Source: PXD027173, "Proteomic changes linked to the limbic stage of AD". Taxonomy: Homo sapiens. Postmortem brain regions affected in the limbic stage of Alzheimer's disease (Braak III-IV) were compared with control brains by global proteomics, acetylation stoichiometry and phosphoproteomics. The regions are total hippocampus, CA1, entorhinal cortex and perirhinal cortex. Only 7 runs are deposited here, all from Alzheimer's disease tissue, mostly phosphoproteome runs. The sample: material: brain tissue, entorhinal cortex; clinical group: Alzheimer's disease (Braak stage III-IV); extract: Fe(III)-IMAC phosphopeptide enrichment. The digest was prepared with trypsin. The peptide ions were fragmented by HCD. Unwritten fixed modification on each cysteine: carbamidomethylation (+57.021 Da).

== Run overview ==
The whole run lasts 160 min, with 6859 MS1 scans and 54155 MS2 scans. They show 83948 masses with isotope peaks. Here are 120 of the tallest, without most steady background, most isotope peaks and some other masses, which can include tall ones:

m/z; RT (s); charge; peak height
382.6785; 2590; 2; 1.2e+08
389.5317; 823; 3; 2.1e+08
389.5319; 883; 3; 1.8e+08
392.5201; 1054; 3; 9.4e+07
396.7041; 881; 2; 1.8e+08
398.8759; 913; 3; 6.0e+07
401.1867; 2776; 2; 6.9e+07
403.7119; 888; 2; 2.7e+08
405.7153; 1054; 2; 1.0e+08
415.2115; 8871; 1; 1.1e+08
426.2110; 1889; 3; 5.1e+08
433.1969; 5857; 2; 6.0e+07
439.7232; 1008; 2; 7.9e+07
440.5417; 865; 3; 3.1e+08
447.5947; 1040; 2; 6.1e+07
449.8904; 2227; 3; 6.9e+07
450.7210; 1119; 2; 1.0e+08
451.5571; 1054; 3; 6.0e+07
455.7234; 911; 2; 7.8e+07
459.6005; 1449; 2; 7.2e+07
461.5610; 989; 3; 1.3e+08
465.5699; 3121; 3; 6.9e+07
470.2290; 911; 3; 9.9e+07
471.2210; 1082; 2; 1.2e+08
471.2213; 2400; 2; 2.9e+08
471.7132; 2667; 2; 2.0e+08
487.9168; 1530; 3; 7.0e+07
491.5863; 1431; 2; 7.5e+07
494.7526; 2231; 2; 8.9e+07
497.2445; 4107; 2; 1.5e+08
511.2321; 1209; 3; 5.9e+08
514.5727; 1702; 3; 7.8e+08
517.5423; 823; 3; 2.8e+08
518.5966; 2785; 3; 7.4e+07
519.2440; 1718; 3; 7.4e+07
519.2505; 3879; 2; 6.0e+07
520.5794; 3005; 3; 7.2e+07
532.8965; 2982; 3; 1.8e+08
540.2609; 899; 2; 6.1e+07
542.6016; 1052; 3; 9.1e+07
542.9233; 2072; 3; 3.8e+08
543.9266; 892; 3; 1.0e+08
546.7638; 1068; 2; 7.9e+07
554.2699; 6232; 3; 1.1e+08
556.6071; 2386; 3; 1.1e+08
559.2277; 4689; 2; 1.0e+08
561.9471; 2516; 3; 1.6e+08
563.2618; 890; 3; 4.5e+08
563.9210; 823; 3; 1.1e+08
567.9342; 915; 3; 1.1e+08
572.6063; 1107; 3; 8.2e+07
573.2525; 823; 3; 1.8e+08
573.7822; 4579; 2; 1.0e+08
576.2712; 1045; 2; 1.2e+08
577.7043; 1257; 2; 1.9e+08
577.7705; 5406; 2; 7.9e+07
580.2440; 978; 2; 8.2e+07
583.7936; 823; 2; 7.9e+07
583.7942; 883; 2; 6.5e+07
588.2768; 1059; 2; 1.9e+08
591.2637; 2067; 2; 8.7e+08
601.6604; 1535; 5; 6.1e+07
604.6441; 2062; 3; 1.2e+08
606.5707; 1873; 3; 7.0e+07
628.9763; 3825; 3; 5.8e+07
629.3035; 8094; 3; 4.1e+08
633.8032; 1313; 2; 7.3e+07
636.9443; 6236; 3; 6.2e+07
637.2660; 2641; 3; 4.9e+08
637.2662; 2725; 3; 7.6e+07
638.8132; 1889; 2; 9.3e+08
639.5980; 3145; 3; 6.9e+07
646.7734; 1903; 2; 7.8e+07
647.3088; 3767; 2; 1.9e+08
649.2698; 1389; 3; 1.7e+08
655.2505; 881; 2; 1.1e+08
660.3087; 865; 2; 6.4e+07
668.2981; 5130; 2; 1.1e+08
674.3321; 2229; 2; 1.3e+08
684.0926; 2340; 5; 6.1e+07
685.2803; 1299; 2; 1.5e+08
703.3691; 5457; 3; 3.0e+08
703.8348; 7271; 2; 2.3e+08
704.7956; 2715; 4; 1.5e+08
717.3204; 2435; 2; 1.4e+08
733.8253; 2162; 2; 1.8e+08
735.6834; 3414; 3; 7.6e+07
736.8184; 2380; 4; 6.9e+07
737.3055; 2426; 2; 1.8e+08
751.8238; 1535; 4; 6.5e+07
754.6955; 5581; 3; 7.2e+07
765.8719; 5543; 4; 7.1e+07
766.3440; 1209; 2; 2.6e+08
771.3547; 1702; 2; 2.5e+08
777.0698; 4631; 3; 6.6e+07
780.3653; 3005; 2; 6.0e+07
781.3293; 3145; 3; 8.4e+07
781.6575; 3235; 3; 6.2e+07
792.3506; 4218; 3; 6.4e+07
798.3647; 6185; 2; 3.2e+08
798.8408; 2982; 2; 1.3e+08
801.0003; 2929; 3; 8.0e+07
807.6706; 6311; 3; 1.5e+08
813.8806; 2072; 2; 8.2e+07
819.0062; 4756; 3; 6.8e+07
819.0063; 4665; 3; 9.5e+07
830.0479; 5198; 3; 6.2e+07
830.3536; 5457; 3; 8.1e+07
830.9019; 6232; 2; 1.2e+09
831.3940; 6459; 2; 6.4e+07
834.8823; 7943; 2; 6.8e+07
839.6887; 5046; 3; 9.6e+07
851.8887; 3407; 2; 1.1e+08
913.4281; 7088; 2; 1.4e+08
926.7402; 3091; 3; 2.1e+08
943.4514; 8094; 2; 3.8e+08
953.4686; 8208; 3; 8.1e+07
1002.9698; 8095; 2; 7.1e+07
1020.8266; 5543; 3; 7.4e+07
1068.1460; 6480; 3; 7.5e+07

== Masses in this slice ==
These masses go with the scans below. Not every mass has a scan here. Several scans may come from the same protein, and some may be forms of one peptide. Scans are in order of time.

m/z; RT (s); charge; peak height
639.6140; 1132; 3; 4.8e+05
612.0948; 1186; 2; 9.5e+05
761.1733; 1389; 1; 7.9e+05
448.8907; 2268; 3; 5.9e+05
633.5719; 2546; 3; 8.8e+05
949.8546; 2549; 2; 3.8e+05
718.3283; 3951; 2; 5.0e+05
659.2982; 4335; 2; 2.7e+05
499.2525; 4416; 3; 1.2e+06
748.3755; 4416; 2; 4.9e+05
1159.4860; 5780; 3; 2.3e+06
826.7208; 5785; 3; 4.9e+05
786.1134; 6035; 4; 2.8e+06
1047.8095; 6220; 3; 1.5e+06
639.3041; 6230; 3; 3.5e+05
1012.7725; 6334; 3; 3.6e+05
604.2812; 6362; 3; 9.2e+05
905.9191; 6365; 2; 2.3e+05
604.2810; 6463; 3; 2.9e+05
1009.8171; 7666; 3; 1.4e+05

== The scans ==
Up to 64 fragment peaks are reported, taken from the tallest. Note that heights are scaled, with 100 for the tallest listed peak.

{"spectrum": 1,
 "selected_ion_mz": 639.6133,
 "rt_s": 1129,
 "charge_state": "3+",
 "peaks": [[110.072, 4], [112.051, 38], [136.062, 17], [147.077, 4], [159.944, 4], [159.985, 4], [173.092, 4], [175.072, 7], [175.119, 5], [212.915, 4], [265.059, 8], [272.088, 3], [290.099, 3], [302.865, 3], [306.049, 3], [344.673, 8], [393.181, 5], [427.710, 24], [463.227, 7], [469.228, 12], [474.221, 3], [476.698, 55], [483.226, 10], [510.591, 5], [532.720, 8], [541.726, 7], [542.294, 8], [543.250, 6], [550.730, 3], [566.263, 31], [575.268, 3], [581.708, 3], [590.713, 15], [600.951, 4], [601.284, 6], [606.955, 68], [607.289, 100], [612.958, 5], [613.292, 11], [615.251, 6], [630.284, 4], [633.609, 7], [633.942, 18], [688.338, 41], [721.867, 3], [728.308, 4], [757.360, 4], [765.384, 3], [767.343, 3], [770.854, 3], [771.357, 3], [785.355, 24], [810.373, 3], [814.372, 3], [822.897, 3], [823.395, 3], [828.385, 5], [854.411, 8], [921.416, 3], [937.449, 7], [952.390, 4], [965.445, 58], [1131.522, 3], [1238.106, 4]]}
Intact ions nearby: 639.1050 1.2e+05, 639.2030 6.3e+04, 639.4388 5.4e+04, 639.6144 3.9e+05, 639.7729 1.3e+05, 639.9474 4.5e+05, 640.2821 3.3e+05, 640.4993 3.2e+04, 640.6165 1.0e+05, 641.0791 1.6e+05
Candidate: SSDSPRPTHPS[+79.9663]PQSSNR 99%
Protein: Calmodulin-regulated spectrin-associated protein 2 (CAMSAP2, Q08AD1)
Labelled peaks: y1 175.119; y4 463.227; y6 688.338; y6^2 344.673; y8 952.390; y8^2 476.698; y13^2 770.854; y14^2 814.372; y14^3 543.250; b2 175.072; b3 290.099; b6 630.284; b8 828.385; b9 965.445; b9^2 483.226; b11^2 615.251; y7-98 757.360; y8-98 854.411; y8-98^2 427.710; y13-98^2 721.867; y14-98^2 765.384; y15-98^2 822.897; b3-18 272.088; b8-18 810.373; b9-18^2 474.221; b11-98 1131.522; b11-98^2 566.263; a2 147.077; a9 937.449; precursor-98^3 606.955; precursor-18^3 633.609; precursor-17^3 633.942; int. PS[+79.9663] 265.059; Imm-H 110.072; precursor-98^3+i 607.289; y13^2+i 771.357; y15-98^2+i 823.395

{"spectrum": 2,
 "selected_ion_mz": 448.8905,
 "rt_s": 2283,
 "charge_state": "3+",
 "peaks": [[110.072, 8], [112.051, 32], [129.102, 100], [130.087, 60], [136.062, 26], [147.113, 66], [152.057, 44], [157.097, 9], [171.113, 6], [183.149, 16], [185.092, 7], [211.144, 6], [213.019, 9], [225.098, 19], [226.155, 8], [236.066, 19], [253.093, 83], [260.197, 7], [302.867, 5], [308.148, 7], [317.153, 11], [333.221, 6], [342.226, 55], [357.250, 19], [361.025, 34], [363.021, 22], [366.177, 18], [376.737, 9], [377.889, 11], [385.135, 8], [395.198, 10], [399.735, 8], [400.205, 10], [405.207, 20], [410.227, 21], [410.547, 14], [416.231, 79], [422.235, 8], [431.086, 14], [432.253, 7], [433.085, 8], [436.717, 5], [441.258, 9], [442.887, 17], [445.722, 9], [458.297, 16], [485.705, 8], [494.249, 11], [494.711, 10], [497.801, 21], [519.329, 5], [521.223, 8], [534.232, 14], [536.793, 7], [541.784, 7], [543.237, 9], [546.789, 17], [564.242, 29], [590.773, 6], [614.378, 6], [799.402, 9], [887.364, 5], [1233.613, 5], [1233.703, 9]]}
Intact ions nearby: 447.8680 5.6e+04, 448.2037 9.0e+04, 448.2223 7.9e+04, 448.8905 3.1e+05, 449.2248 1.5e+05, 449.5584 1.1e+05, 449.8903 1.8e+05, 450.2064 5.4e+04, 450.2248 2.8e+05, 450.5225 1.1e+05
Candidate: DHIES[+79.9663]PKTPIK 99%
Protein: Calmodulin-regulated spectrin-associated protein 2 (CAMSAP2, Q08AD1)
Labelled peaks: y1 147.113; y2 260.197; y3 357.250; y4 458.297; y6^2 342.226; y9^2 546.789; y10^3 410.547; b2 253.093; b3 366.177; b7 887.364; b8^2 494.711; b9^2 543.237; y1-18 129.102; y1-17 130.087; y6-18^2 333.221; y7-98^2 376.737; y8-98^2 441.258; y9-98^2 497.801; b5-98 564.242; b7-98^2 395.198; b8-98^2 445.722; b8-18^2 485.705; b9-98^2 494.249; b9-18^2 534.232; b10-18^2 590.773; a2 225.098; precursor-98^3 416.231; precursor-18^3 442.887; int. PI-28 183.149; int. PI 211.144; int. PK 226.155; Imm-H 110.072

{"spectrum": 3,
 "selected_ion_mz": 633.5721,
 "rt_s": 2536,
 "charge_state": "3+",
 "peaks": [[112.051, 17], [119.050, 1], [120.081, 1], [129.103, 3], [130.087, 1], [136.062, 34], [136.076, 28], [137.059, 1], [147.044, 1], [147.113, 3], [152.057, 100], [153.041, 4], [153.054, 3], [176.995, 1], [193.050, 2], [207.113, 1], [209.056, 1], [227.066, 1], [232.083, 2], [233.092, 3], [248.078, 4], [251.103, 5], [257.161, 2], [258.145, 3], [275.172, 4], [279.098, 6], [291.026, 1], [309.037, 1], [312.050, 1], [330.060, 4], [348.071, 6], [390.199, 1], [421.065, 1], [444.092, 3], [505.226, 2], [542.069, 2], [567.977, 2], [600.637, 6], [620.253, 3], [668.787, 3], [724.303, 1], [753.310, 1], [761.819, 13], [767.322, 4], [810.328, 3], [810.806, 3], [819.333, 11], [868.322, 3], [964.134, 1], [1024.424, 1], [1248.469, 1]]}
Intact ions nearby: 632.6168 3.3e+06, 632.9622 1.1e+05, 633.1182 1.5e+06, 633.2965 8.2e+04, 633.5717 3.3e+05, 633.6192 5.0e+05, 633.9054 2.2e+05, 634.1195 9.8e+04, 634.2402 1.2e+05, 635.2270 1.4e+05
Candidate: YDGES[+79.9663]DKEQFDDDQK 99%
Protein: Calmodulin-regulated spectrin-associated protein 2 (CAMSAP2, Q08AD1)
Labelled peaks: y1 147.113; y2 275.172; y3 390.199; y4 505.226; y5 620.253; y6 767.322; y8 1024.424; y13^2 810.806; y14^2 868.322; b2 279.098; y1-18 129.103; y1-17 130.087; y2-18 257.161; y2-17 258.145; y11-98^2 668.787; y13-98^2 761.819; y14-98^2 819.333; a2 251.103; Imm-F 120.081; Imm-Y 136.076

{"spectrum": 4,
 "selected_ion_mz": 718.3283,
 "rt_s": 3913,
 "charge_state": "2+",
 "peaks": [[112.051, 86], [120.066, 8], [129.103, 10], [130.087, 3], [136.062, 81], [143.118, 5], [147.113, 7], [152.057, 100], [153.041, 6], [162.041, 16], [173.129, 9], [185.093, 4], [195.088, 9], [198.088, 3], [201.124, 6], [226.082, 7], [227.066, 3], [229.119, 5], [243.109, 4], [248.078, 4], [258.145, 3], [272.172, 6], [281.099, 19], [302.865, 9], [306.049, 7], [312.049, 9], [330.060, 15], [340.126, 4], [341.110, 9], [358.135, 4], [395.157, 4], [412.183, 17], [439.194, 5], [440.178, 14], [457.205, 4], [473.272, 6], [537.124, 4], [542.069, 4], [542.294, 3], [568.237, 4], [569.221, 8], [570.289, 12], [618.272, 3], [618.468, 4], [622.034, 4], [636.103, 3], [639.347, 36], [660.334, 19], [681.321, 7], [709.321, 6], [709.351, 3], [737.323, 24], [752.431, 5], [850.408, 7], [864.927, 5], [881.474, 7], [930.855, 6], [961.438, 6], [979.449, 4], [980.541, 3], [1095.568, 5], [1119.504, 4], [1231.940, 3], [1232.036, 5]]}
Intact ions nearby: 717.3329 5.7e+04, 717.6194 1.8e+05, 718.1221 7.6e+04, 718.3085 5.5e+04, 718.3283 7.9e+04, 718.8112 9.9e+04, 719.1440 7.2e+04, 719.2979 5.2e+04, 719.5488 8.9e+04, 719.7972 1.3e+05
Candidate: QNDVEIPS[+79.9663]PTQK 99%
Protein: Isoform PDE4B3 of 3',5'-cyclic-AMP phosphodiesterase 4B (PDE4B, Q07343-3) (or a close relative)
Labelled peaks: y1 147.113; y4 473.272; y6 737.323; y7 850.408; y8 979.449; b2 243.109; b3 358.135; b4 457.205; y1-18 129.103; y1-17 130.087; y2-17 258.145; y5-98 542.294; y6-98 639.347; y7-98 752.431; y8-98 881.474; y8-18 961.438; y9-98 980.541; y10-98 1095.568; b2-17 226.082; b3-18 340.126; b3-17 341.110; b4-18 439.194; b4-17 440.178; b5-18 568.237; b5-17 569.221; b6-18 681.321; precursor-18^2 709.321

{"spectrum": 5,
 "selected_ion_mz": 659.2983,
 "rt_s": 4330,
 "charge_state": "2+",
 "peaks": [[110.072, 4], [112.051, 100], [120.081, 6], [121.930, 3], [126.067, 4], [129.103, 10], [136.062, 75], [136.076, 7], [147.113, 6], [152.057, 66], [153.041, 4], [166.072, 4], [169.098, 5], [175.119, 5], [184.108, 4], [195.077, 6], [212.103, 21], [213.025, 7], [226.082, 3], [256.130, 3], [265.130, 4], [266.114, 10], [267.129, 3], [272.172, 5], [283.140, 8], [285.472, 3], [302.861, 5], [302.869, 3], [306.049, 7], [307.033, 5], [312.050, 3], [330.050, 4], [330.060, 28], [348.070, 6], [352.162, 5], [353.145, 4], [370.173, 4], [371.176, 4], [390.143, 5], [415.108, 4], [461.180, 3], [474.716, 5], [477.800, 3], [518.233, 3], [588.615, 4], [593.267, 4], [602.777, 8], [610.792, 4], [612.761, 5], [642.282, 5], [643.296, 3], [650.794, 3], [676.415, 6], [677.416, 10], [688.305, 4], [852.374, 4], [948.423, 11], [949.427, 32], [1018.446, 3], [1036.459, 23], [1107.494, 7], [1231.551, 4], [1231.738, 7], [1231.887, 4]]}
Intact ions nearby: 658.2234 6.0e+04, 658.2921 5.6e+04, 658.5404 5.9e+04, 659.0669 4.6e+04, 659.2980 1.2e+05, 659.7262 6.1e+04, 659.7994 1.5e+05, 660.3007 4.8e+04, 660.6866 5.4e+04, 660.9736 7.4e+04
Candidate: NPASPYNLAY[+79.9663]K 99%
Protein: Renin receptor (ATP6AP2, O75787)
Labelled peaks: y1 147.113; y2 390.143; y3 461.180; y5 688.305; y7 948.423; y7^2 474.716; y8^2 518.233; b2 212.103; b3 283.140; b4 370.173; y1-18 129.103; y10-18^2 593.267; b2-17 195.077; b3-18 265.130; b3-17 266.114; b4-18 352.162; b4-17 353.145; a2 184.108; Imm-Y 136.076

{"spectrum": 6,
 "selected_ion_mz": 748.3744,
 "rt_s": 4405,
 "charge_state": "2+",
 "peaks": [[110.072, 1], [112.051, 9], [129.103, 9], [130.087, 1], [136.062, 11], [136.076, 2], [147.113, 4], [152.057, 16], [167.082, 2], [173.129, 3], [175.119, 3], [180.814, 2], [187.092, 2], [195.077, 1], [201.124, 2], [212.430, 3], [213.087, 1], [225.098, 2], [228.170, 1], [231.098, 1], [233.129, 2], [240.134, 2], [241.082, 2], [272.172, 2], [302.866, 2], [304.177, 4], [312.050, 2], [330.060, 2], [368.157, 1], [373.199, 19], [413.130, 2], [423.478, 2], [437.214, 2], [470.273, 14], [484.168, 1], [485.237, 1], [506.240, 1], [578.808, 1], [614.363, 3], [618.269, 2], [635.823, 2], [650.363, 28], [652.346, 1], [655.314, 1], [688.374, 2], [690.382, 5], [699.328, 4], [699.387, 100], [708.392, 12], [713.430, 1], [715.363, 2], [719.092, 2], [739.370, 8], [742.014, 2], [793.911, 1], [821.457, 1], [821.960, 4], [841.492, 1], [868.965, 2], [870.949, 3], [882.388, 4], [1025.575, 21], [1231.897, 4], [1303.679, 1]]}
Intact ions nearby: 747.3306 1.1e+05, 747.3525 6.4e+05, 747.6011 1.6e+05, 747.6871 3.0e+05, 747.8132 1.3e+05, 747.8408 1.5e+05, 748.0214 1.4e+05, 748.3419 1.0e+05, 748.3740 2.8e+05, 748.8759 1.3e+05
Candidate: RFS[+79.9663]PSQVPIQTR 99%
Protein: Calmodulin-regulated spectrin-associated protein 2 (CAMSAP2, Q08AD1)
Labelled peaks: y1 175.119; y5 614.363; y6 713.430; y7 841.492; y9 1025.575; b2 304.177; b7 882.388; b3-98 373.199; precursor-98^2 699.387; precursor-18^2 739.370

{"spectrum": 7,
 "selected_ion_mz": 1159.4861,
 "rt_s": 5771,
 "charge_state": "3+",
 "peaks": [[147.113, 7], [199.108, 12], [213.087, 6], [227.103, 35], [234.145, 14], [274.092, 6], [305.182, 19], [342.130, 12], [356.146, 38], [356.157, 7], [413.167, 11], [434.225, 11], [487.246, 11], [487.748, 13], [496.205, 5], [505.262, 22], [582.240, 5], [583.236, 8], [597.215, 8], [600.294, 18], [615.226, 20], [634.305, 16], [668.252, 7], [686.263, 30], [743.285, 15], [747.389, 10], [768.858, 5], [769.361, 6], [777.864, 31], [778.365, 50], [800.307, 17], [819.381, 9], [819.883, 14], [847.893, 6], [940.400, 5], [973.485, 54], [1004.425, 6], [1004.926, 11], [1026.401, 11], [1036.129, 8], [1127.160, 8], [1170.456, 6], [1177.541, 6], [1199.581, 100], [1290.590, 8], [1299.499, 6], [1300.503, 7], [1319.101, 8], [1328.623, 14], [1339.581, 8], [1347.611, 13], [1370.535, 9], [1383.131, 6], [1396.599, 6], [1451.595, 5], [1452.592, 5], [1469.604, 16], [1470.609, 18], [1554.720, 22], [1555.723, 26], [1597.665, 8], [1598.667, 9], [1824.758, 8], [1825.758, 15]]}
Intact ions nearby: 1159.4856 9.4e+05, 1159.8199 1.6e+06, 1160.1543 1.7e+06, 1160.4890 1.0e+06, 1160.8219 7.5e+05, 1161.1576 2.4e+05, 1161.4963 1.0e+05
Candidate: ASDPDEAGGPEGSEAVQSGT[+79.9663]PEEPEPELEAEASK 98%
Protein: Nucleolar protein 3 (NOL3, O60936)
Labelled peaks: y1 147.113; y2 234.145; y3 305.182; y4 434.225; y5 505.262; y6 634.305; y7 747.389; y9 973.485; y9^2 487.246; y11 1199.581; y11^2 600.294; y12 1328.623; y14 1554.720; y14^2 777.864; y17^2 940.400; y18^2 1004.425; b6 615.226; b7 686.263; b8 743.285; b9 800.307; b11 1026.401; b13 1170.456; b14 1299.499; b15 1370.535; b16 1469.604; b17 1597.665; y14-18^2 768.858; y15-98^2 819.381; y16-98^2 847.893; b6-18 597.215; b7-18 668.252; b16-18 1451.595; b20-98 1824.758; int. PE-28 199.108; int. DP 213.087; int. PE 227.103; int. PDE 342.130; int. PEE 356.146; int. PDEA 413.167; int. PEEPE 582.240; y9^2+i 487.748; y14-18^2+i 769.361; y14^2+i 778.365; y15-98^2+i 819.883; y18^2+i 1004.926; b14+i 1300.503; b16-18+i 1452.592; b16+i 1470.609; y14+i 1555.723; b17+i 1598.667; b20-98+i 1825.758

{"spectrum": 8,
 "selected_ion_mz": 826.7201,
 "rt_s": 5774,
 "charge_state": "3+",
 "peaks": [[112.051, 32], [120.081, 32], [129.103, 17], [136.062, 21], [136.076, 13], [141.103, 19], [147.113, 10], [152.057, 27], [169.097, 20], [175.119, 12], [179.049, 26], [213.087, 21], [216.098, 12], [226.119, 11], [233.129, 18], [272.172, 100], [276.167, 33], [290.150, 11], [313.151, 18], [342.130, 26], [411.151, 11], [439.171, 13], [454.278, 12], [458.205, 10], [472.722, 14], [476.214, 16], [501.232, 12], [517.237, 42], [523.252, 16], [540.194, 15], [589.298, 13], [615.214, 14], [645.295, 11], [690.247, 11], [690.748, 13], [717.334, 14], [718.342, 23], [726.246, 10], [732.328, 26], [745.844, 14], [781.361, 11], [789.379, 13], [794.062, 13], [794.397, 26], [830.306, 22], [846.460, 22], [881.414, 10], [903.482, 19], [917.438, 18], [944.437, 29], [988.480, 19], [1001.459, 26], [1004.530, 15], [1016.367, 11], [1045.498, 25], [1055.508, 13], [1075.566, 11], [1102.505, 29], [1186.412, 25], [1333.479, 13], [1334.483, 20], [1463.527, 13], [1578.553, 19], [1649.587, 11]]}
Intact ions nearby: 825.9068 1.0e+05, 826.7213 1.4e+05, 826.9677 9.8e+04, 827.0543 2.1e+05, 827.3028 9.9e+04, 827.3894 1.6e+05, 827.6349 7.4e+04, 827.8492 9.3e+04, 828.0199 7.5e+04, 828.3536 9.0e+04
Candidate: PAGSYLEAQAGPYATGPASHIS[+79.9663]PR 98%
Protein: Calcium/calmodulin-dependent protein kinase kinase 1 (CAMKK1, Q8N5S9)
Labelled peaks: y1 175.119; y2 272.172; y3 439.171; y8 944.437; y8^2 472.722; y9 1001.459; y9^2 501.232; y10 1102.505; y13^2 717.334; y14^2 745.844; y15^2 781.361; b2 169.097; b3 226.119; b4 313.151; b5 476.214; b6 589.298; b7 718.342; b8 789.379; b9 917.438; b10 988.480; b11 1045.498; y4-98 454.278; y8-98 846.460; y9-98 903.482; y10-98 1004.530; y11-98 1075.566; b5-18 458.205; a2 141.103; precursor-98^3 794.062; int. AGS 216.098; Imm-Y 136.076; precursor-98^3+i 794.397

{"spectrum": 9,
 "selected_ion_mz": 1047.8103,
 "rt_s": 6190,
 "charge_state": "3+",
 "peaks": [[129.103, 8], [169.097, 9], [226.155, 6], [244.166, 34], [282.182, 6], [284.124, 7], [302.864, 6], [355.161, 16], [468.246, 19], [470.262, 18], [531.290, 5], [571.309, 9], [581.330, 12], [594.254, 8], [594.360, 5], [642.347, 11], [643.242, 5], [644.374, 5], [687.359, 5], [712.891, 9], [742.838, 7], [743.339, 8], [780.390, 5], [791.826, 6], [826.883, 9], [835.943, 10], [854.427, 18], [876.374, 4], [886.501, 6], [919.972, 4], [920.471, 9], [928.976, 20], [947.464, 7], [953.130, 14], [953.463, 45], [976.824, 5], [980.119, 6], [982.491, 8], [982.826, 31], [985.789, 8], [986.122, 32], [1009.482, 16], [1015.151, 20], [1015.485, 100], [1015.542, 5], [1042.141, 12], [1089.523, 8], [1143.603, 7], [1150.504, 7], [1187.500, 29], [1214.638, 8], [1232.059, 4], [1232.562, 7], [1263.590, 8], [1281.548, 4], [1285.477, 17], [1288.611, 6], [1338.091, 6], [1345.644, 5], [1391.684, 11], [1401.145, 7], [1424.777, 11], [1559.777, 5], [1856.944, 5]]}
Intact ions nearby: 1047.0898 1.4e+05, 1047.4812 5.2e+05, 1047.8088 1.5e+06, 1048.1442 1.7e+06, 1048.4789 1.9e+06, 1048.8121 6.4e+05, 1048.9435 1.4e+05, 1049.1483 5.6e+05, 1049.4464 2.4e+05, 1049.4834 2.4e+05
Candidate: S[+79.9663]VVNSPHHSTQSDTCPLAQEEILEINR 60%; SVVNS[+79.9663]PHHSTQSDTCPLAQEEILEINR 20%; something else 20%
The site of the modification is ambiguous.
Protein: Voltage-gated potassium channel KCNC1 (KCNC1, P48547), if the peptide is right
Labelled peaks (best match): y4 531.290; y5 644.374; y7 886.501; y8 1015.542; y9 1143.603; y10 1214.638; y12 1424.777; y12^2 712.891; b2-98 169.097; precursor-98^3 1015.151; precursor-17^3 1042.141

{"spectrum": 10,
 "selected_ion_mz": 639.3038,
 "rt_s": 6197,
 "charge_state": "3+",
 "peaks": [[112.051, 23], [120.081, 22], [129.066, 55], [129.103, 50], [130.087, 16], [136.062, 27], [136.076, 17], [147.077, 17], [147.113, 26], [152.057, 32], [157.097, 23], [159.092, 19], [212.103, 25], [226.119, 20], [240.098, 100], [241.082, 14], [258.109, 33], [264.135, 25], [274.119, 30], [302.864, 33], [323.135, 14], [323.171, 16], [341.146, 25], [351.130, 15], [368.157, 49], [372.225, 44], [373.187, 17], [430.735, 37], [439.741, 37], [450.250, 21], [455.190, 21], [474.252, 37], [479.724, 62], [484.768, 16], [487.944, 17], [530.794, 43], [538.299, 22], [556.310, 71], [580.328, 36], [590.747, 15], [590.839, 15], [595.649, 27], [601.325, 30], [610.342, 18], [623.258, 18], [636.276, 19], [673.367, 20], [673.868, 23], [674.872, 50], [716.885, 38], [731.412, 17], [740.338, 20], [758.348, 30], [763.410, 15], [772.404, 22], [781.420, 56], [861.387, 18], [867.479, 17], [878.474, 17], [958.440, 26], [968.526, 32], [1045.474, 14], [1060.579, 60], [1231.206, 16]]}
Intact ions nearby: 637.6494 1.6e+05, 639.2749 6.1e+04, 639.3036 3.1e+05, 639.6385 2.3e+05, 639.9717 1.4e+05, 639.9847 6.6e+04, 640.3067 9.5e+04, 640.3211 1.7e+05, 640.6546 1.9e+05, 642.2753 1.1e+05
Candidate: EQQSWVISPPQPS[+79.9663]PQK 65%; EQQSWVIS[+79.9663]PPQPSPQK 30%
The site of the modification is ambiguous.
Protein: Calmodulin-regulated spectrin-associated protein 2 (CAMSAP2, Q08AD1)
Labelled peaks (best match): y1 147.113; y3 372.225; y5 636.276; y7 861.387; y8 958.440; y8^2 479.724; y9 1045.474; b2 258.109; b6 758.348; y1-18 129.103; y1-17 130.087; y5-98 538.299; y7-98 763.410; y8-98^2 430.735; y9-98^2 474.252; y10-98 1060.579; y10-98^2 530.794; y11-98^2 580.328; y12-98^2 673.367; y13-98^2 716.885; b2-18 240.098; b2-17 241.082; b3-18 368.157; b4-18 455.190; b6-18 740.338; int. PQ 226.119; int. SW 274.119; int. PPQ 323.171; int. SWV 373.187; Imm-W 159.092; y12-98^2+i 673.868

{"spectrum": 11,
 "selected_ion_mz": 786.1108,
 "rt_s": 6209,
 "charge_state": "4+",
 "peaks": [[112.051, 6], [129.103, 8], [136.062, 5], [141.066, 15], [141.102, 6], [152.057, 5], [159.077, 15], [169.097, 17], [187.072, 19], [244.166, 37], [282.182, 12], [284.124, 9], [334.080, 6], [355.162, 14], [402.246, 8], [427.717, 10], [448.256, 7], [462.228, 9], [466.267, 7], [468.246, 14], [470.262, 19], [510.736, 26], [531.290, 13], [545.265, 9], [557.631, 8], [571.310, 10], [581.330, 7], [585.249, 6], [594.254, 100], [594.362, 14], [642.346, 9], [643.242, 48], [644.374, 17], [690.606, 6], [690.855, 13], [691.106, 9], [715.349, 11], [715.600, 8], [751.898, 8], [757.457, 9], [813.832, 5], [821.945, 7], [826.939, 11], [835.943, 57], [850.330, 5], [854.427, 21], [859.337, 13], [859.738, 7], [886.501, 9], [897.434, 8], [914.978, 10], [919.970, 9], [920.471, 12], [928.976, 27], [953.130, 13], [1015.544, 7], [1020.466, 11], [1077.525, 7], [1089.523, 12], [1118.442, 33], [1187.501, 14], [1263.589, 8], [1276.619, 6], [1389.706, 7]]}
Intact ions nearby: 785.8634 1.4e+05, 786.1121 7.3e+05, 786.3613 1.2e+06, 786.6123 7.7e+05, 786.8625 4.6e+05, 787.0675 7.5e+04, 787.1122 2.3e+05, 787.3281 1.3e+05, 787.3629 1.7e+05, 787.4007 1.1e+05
Candidate: S[+79.9663]VVNSPHHSTQSDTCPLAQEEILEINR 60%; SVVNS[+79.9663]PHHSTQSDTCPLAQEEILEINR 15%; something else 25%
The site of the modification is ambiguous.
Protein: Voltage-gated potassium channel KCNC1 (KCNC1, P48547), if the peptide is right
Labelled peaks (best match): y3 402.246; y4 531.290; y5 644.374; y6 757.457; y7 886.501; y8 1015.544; b15^2 859.337; b2-98 169.097; b15-18^2 850.330

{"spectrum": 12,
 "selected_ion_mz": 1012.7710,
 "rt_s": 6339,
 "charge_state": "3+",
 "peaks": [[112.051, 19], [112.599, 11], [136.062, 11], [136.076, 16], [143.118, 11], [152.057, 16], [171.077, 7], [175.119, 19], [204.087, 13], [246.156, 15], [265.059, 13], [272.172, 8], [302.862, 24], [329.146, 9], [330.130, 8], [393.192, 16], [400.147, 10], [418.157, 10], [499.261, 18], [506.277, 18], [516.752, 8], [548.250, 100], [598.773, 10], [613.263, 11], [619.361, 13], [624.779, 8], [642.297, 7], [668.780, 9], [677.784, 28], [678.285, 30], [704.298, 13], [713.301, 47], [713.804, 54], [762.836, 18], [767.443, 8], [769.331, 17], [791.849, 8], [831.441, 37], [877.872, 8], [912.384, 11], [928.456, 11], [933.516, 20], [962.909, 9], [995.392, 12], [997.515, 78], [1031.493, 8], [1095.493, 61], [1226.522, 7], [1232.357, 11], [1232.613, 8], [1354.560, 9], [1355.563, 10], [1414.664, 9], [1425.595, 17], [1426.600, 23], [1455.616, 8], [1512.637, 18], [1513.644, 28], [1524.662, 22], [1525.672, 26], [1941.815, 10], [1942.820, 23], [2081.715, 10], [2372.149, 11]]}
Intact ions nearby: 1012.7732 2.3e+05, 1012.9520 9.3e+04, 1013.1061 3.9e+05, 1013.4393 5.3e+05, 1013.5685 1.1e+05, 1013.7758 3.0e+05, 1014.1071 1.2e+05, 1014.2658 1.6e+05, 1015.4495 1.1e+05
Candidate: DM[+15.9949]PHPLAGSSSEEAVGGDSTPS[+79.9663]PDLLM[+15.9949]AR 99%
Protein: Sorting nexin-30 (SNX30, Q5VWJ9)
Labelled peaks: y1 175.119; y2 246.156; y3 393.192; y4 506.277; y5 619.361; y7 831.441; y9 1095.493; y9^2 548.250; y10^2 598.773; y13 1455.616; y14 1512.637; b12^2 613.263; b13 1354.560; b13^2 677.784; b14 1425.595; b14^2 713.301; b15 1524.662; b15^2 762.836; b20 1941.815; y7-64 767.443; y9-98 997.515; y9-64 1031.493; y9-98^2 499.261; y14-98 1414.664; b13-18^2 668.780; b14-18^2 704.298; int. PS[+79.9663] 265.059; int. VGGD 329.146; int. EEA 330.130; b13^2+i 678.285; b14^2+i 713.804; b13+i 1355.563; b14+i 1426.600; y14+i 1513.644; b15+i 1525.672

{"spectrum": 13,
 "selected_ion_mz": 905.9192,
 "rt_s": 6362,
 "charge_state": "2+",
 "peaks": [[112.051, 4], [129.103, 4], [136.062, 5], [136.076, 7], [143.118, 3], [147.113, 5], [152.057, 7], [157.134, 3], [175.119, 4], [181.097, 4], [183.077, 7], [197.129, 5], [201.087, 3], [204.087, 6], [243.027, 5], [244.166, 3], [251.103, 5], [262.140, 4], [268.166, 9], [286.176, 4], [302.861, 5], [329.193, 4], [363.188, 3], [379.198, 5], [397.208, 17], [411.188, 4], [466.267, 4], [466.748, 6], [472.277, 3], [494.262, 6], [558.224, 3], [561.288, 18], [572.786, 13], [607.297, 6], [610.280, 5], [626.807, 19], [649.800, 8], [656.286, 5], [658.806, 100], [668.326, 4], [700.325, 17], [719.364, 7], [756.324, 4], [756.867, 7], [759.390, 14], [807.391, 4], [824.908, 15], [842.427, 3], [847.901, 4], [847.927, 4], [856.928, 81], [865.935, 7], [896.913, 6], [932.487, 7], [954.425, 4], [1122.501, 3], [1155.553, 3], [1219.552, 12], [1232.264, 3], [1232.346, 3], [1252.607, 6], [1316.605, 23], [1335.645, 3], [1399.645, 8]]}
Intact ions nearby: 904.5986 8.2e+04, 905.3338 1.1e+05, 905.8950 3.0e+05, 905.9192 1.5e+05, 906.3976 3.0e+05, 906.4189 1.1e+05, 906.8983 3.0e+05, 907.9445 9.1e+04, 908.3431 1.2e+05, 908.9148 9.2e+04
Candidate: LALSDS[+79.9663]PDGRPGGFWR 90%
Protein: Voltage-gated potassium channel KCNC1 (KCNC1, P48547)
Labelled peaks: y1 175.119; y6 719.364; y8 932.487; y8^2 466.748; y10^2 572.786; y11^2 656.286; y11-98^2 607.297; a2 157.134; precursor-98^2 856.928; precursor-18^2 896.913

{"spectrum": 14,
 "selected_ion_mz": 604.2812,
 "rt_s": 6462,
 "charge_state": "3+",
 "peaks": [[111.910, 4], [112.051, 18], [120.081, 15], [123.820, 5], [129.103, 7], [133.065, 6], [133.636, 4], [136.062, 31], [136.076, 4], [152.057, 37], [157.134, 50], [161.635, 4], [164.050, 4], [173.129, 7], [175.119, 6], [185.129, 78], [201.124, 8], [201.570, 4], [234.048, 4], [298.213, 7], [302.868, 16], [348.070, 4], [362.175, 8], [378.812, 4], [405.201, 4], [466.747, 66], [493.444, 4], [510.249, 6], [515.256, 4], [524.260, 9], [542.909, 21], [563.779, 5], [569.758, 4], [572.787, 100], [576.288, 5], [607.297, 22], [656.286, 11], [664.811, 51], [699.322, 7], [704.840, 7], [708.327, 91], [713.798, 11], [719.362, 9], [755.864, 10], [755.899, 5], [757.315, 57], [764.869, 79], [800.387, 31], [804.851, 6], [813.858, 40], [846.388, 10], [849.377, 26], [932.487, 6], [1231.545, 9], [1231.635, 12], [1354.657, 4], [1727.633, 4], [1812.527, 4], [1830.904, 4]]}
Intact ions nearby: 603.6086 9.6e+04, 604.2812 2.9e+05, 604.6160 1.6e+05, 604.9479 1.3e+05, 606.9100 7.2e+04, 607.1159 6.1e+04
The same neutral mass as scan 13, in a different charge state, but 2 min later. Recurring here: that scan's y1, y6, y8, y8^2, y10^2 and y11^2.
Candidate: LALSDS[+79.9663]PDGRPGGFWR 99%
Protein: Voltage-gated potassium channel KCNC1 (KCNC1, P48547)
Labelled peaks: y1 175.119; y6 719.362; y8 932.487; y8^2 466.747; y9^2 524.260; y10^2 572.787; y11^2 656.286; y12^2 713.798; y13^2 757.315; y14^2 813.858; y14^3 542.909; y15^2 849.377; b2 185.129; b3 298.213; y9-18^2 515.256; y10-18^2 563.779; y11-98^2 607.297; y12-98^2 664.811; y13-98^2 708.327; y14-98^2 764.869; y14-18^2 804.851; y15-98^2 800.387; a2 157.134; int. LS-28 173.129; int. LS 201.124; Imm-F 120.081

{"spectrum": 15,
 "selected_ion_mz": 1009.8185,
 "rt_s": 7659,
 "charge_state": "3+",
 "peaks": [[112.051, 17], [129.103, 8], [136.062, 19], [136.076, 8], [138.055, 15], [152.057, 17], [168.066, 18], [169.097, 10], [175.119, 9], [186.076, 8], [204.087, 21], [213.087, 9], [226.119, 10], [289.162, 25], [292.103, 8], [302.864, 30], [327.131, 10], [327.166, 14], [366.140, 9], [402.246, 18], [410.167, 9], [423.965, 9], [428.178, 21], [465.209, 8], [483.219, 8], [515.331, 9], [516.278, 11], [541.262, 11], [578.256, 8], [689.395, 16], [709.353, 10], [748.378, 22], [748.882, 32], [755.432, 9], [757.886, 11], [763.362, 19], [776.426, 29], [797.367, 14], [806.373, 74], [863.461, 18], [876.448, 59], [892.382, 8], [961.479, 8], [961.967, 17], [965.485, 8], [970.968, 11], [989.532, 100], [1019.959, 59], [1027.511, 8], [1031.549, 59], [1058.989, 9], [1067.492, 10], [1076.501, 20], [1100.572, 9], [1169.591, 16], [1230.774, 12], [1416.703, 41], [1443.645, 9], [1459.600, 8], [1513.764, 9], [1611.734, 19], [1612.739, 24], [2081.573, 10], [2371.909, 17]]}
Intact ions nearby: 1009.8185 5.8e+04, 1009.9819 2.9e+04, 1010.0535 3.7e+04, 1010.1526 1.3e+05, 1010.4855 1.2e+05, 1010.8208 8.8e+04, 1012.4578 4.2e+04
Candidate: SFGDKDLILPN[+0.9840]GGTPAGTSS[+79.9663]PASSSSLLNR 90%
Protein: Sorting nexin-30 (SNX30, Q5VWJ9)
Labelled peaks: y1 175.119; y2 289.162; y3 402.246; y4 515.331; y6 689.395; y7 776.426; y8 863.461; y10 1031.549; y10^2 516.278; y14 1443.645; y16 1611.734; y16^2 806.373; y21^2 1019.959; y22^2 1076.501; b7 763.362; b8 876.448; b9 989.532; b14 1416.703; b15 1513.764; y11-98 1100.572; y16-18^2 797.367; y21-98^2 970.968; y22-98^2 1027.511; y22-18^2 1067.492; b15-18^2 748.378; int. PA 169.097; int. PN[+0.9840] 213.087; int. PAG 226.119; int. PN[+0.9840]GG 327.131; int. GTPA 327.166; int. PN[+0.9840]GGT 428.178; b15-18^2+i 748.882; y16+i 1612.739

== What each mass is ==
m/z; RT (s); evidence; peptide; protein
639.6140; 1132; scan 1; SSDSPRPTHPS[+79.9663]PQSSNR; CAMSAP2
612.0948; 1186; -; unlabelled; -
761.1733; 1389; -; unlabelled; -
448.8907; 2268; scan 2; DHIES[+79.9663]PKTPIK; CAMSAP2
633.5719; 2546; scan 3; YDGES[+79.9663]DKEQFDDDQK; CAMSAP2
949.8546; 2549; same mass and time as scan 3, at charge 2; YDGES[+79.9663]DKEQFDDDQK; CAMSAP2
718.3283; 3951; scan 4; QNDVEIPS[+79.9663]PTQK; PDE4B (or a close relative)
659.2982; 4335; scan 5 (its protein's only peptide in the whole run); NPASPYNLAY[+79.9663]K; ATP6AP2 (rests on one peptide)
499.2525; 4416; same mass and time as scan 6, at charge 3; RFS[+79.9663]PSQVPIQTR; CAMSAP2
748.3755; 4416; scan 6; RFS[+79.9663]PSQVPIQTR; CAMSAP2
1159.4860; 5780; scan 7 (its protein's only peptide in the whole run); ASDPDEAGGPEGSEAVQSGT[+79.9663]PEEPEPELEAEASK; NOL3 (rests on one peptide)
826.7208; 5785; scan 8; PAGSYLEAQAGPYATGPASHIS[+79.9663]PR; CAMKK1
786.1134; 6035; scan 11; S[+79.9663]VVNSPHHSTQSDTCPLAQEEILEINR (uncertain); KCNC1, if the peptide is right
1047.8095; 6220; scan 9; S[+79.9663]VVNSPHHSTQSDTCPLAQEEILEINR (uncertain); KCNC1, if the peptide is right
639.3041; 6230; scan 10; EQQSWVISPPQPS[+79.9663]PQK (site uncertain); CAMSAP2
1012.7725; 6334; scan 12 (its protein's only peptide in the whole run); DM[+15.9949]PHPLAGSSSEEAVGGDSTPS[+79.9663]PDLLM[+15.9949]AR; SNX30 (rests on one peptide)
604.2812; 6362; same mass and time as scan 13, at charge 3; LALSDS[+79.9663]PDGRPGGFWR; KCNC1
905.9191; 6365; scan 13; LALSDS[+79.9663]PDGRPGGFWR; KCNC1
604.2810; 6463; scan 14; LALSDS[+79.9663]PDGRPGGFWR; KCNC1
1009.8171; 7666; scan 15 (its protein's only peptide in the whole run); SFGDKDLILPN[+0.9840]GGTPAGTSS[+79.9663]PASSSSLLNR; SNX30 (rests on one peptide)

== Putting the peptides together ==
- Scans 1, 2, 3, 6 and 10: 5 peptides of Calmodulin-regulated spectrin-associated protein 2 (CAMSAP2, Q08AD1). These scans cover residues 924-939, 960-976, 1017-1028, 1144-1158 and 1272-1282 of its 1489 residues.
- Scans 12 and 15: 2 peptides of Sorting nexin-30 (SNX30, Q5VWJ9). These scans cover residues 19-77 of its 437 residues.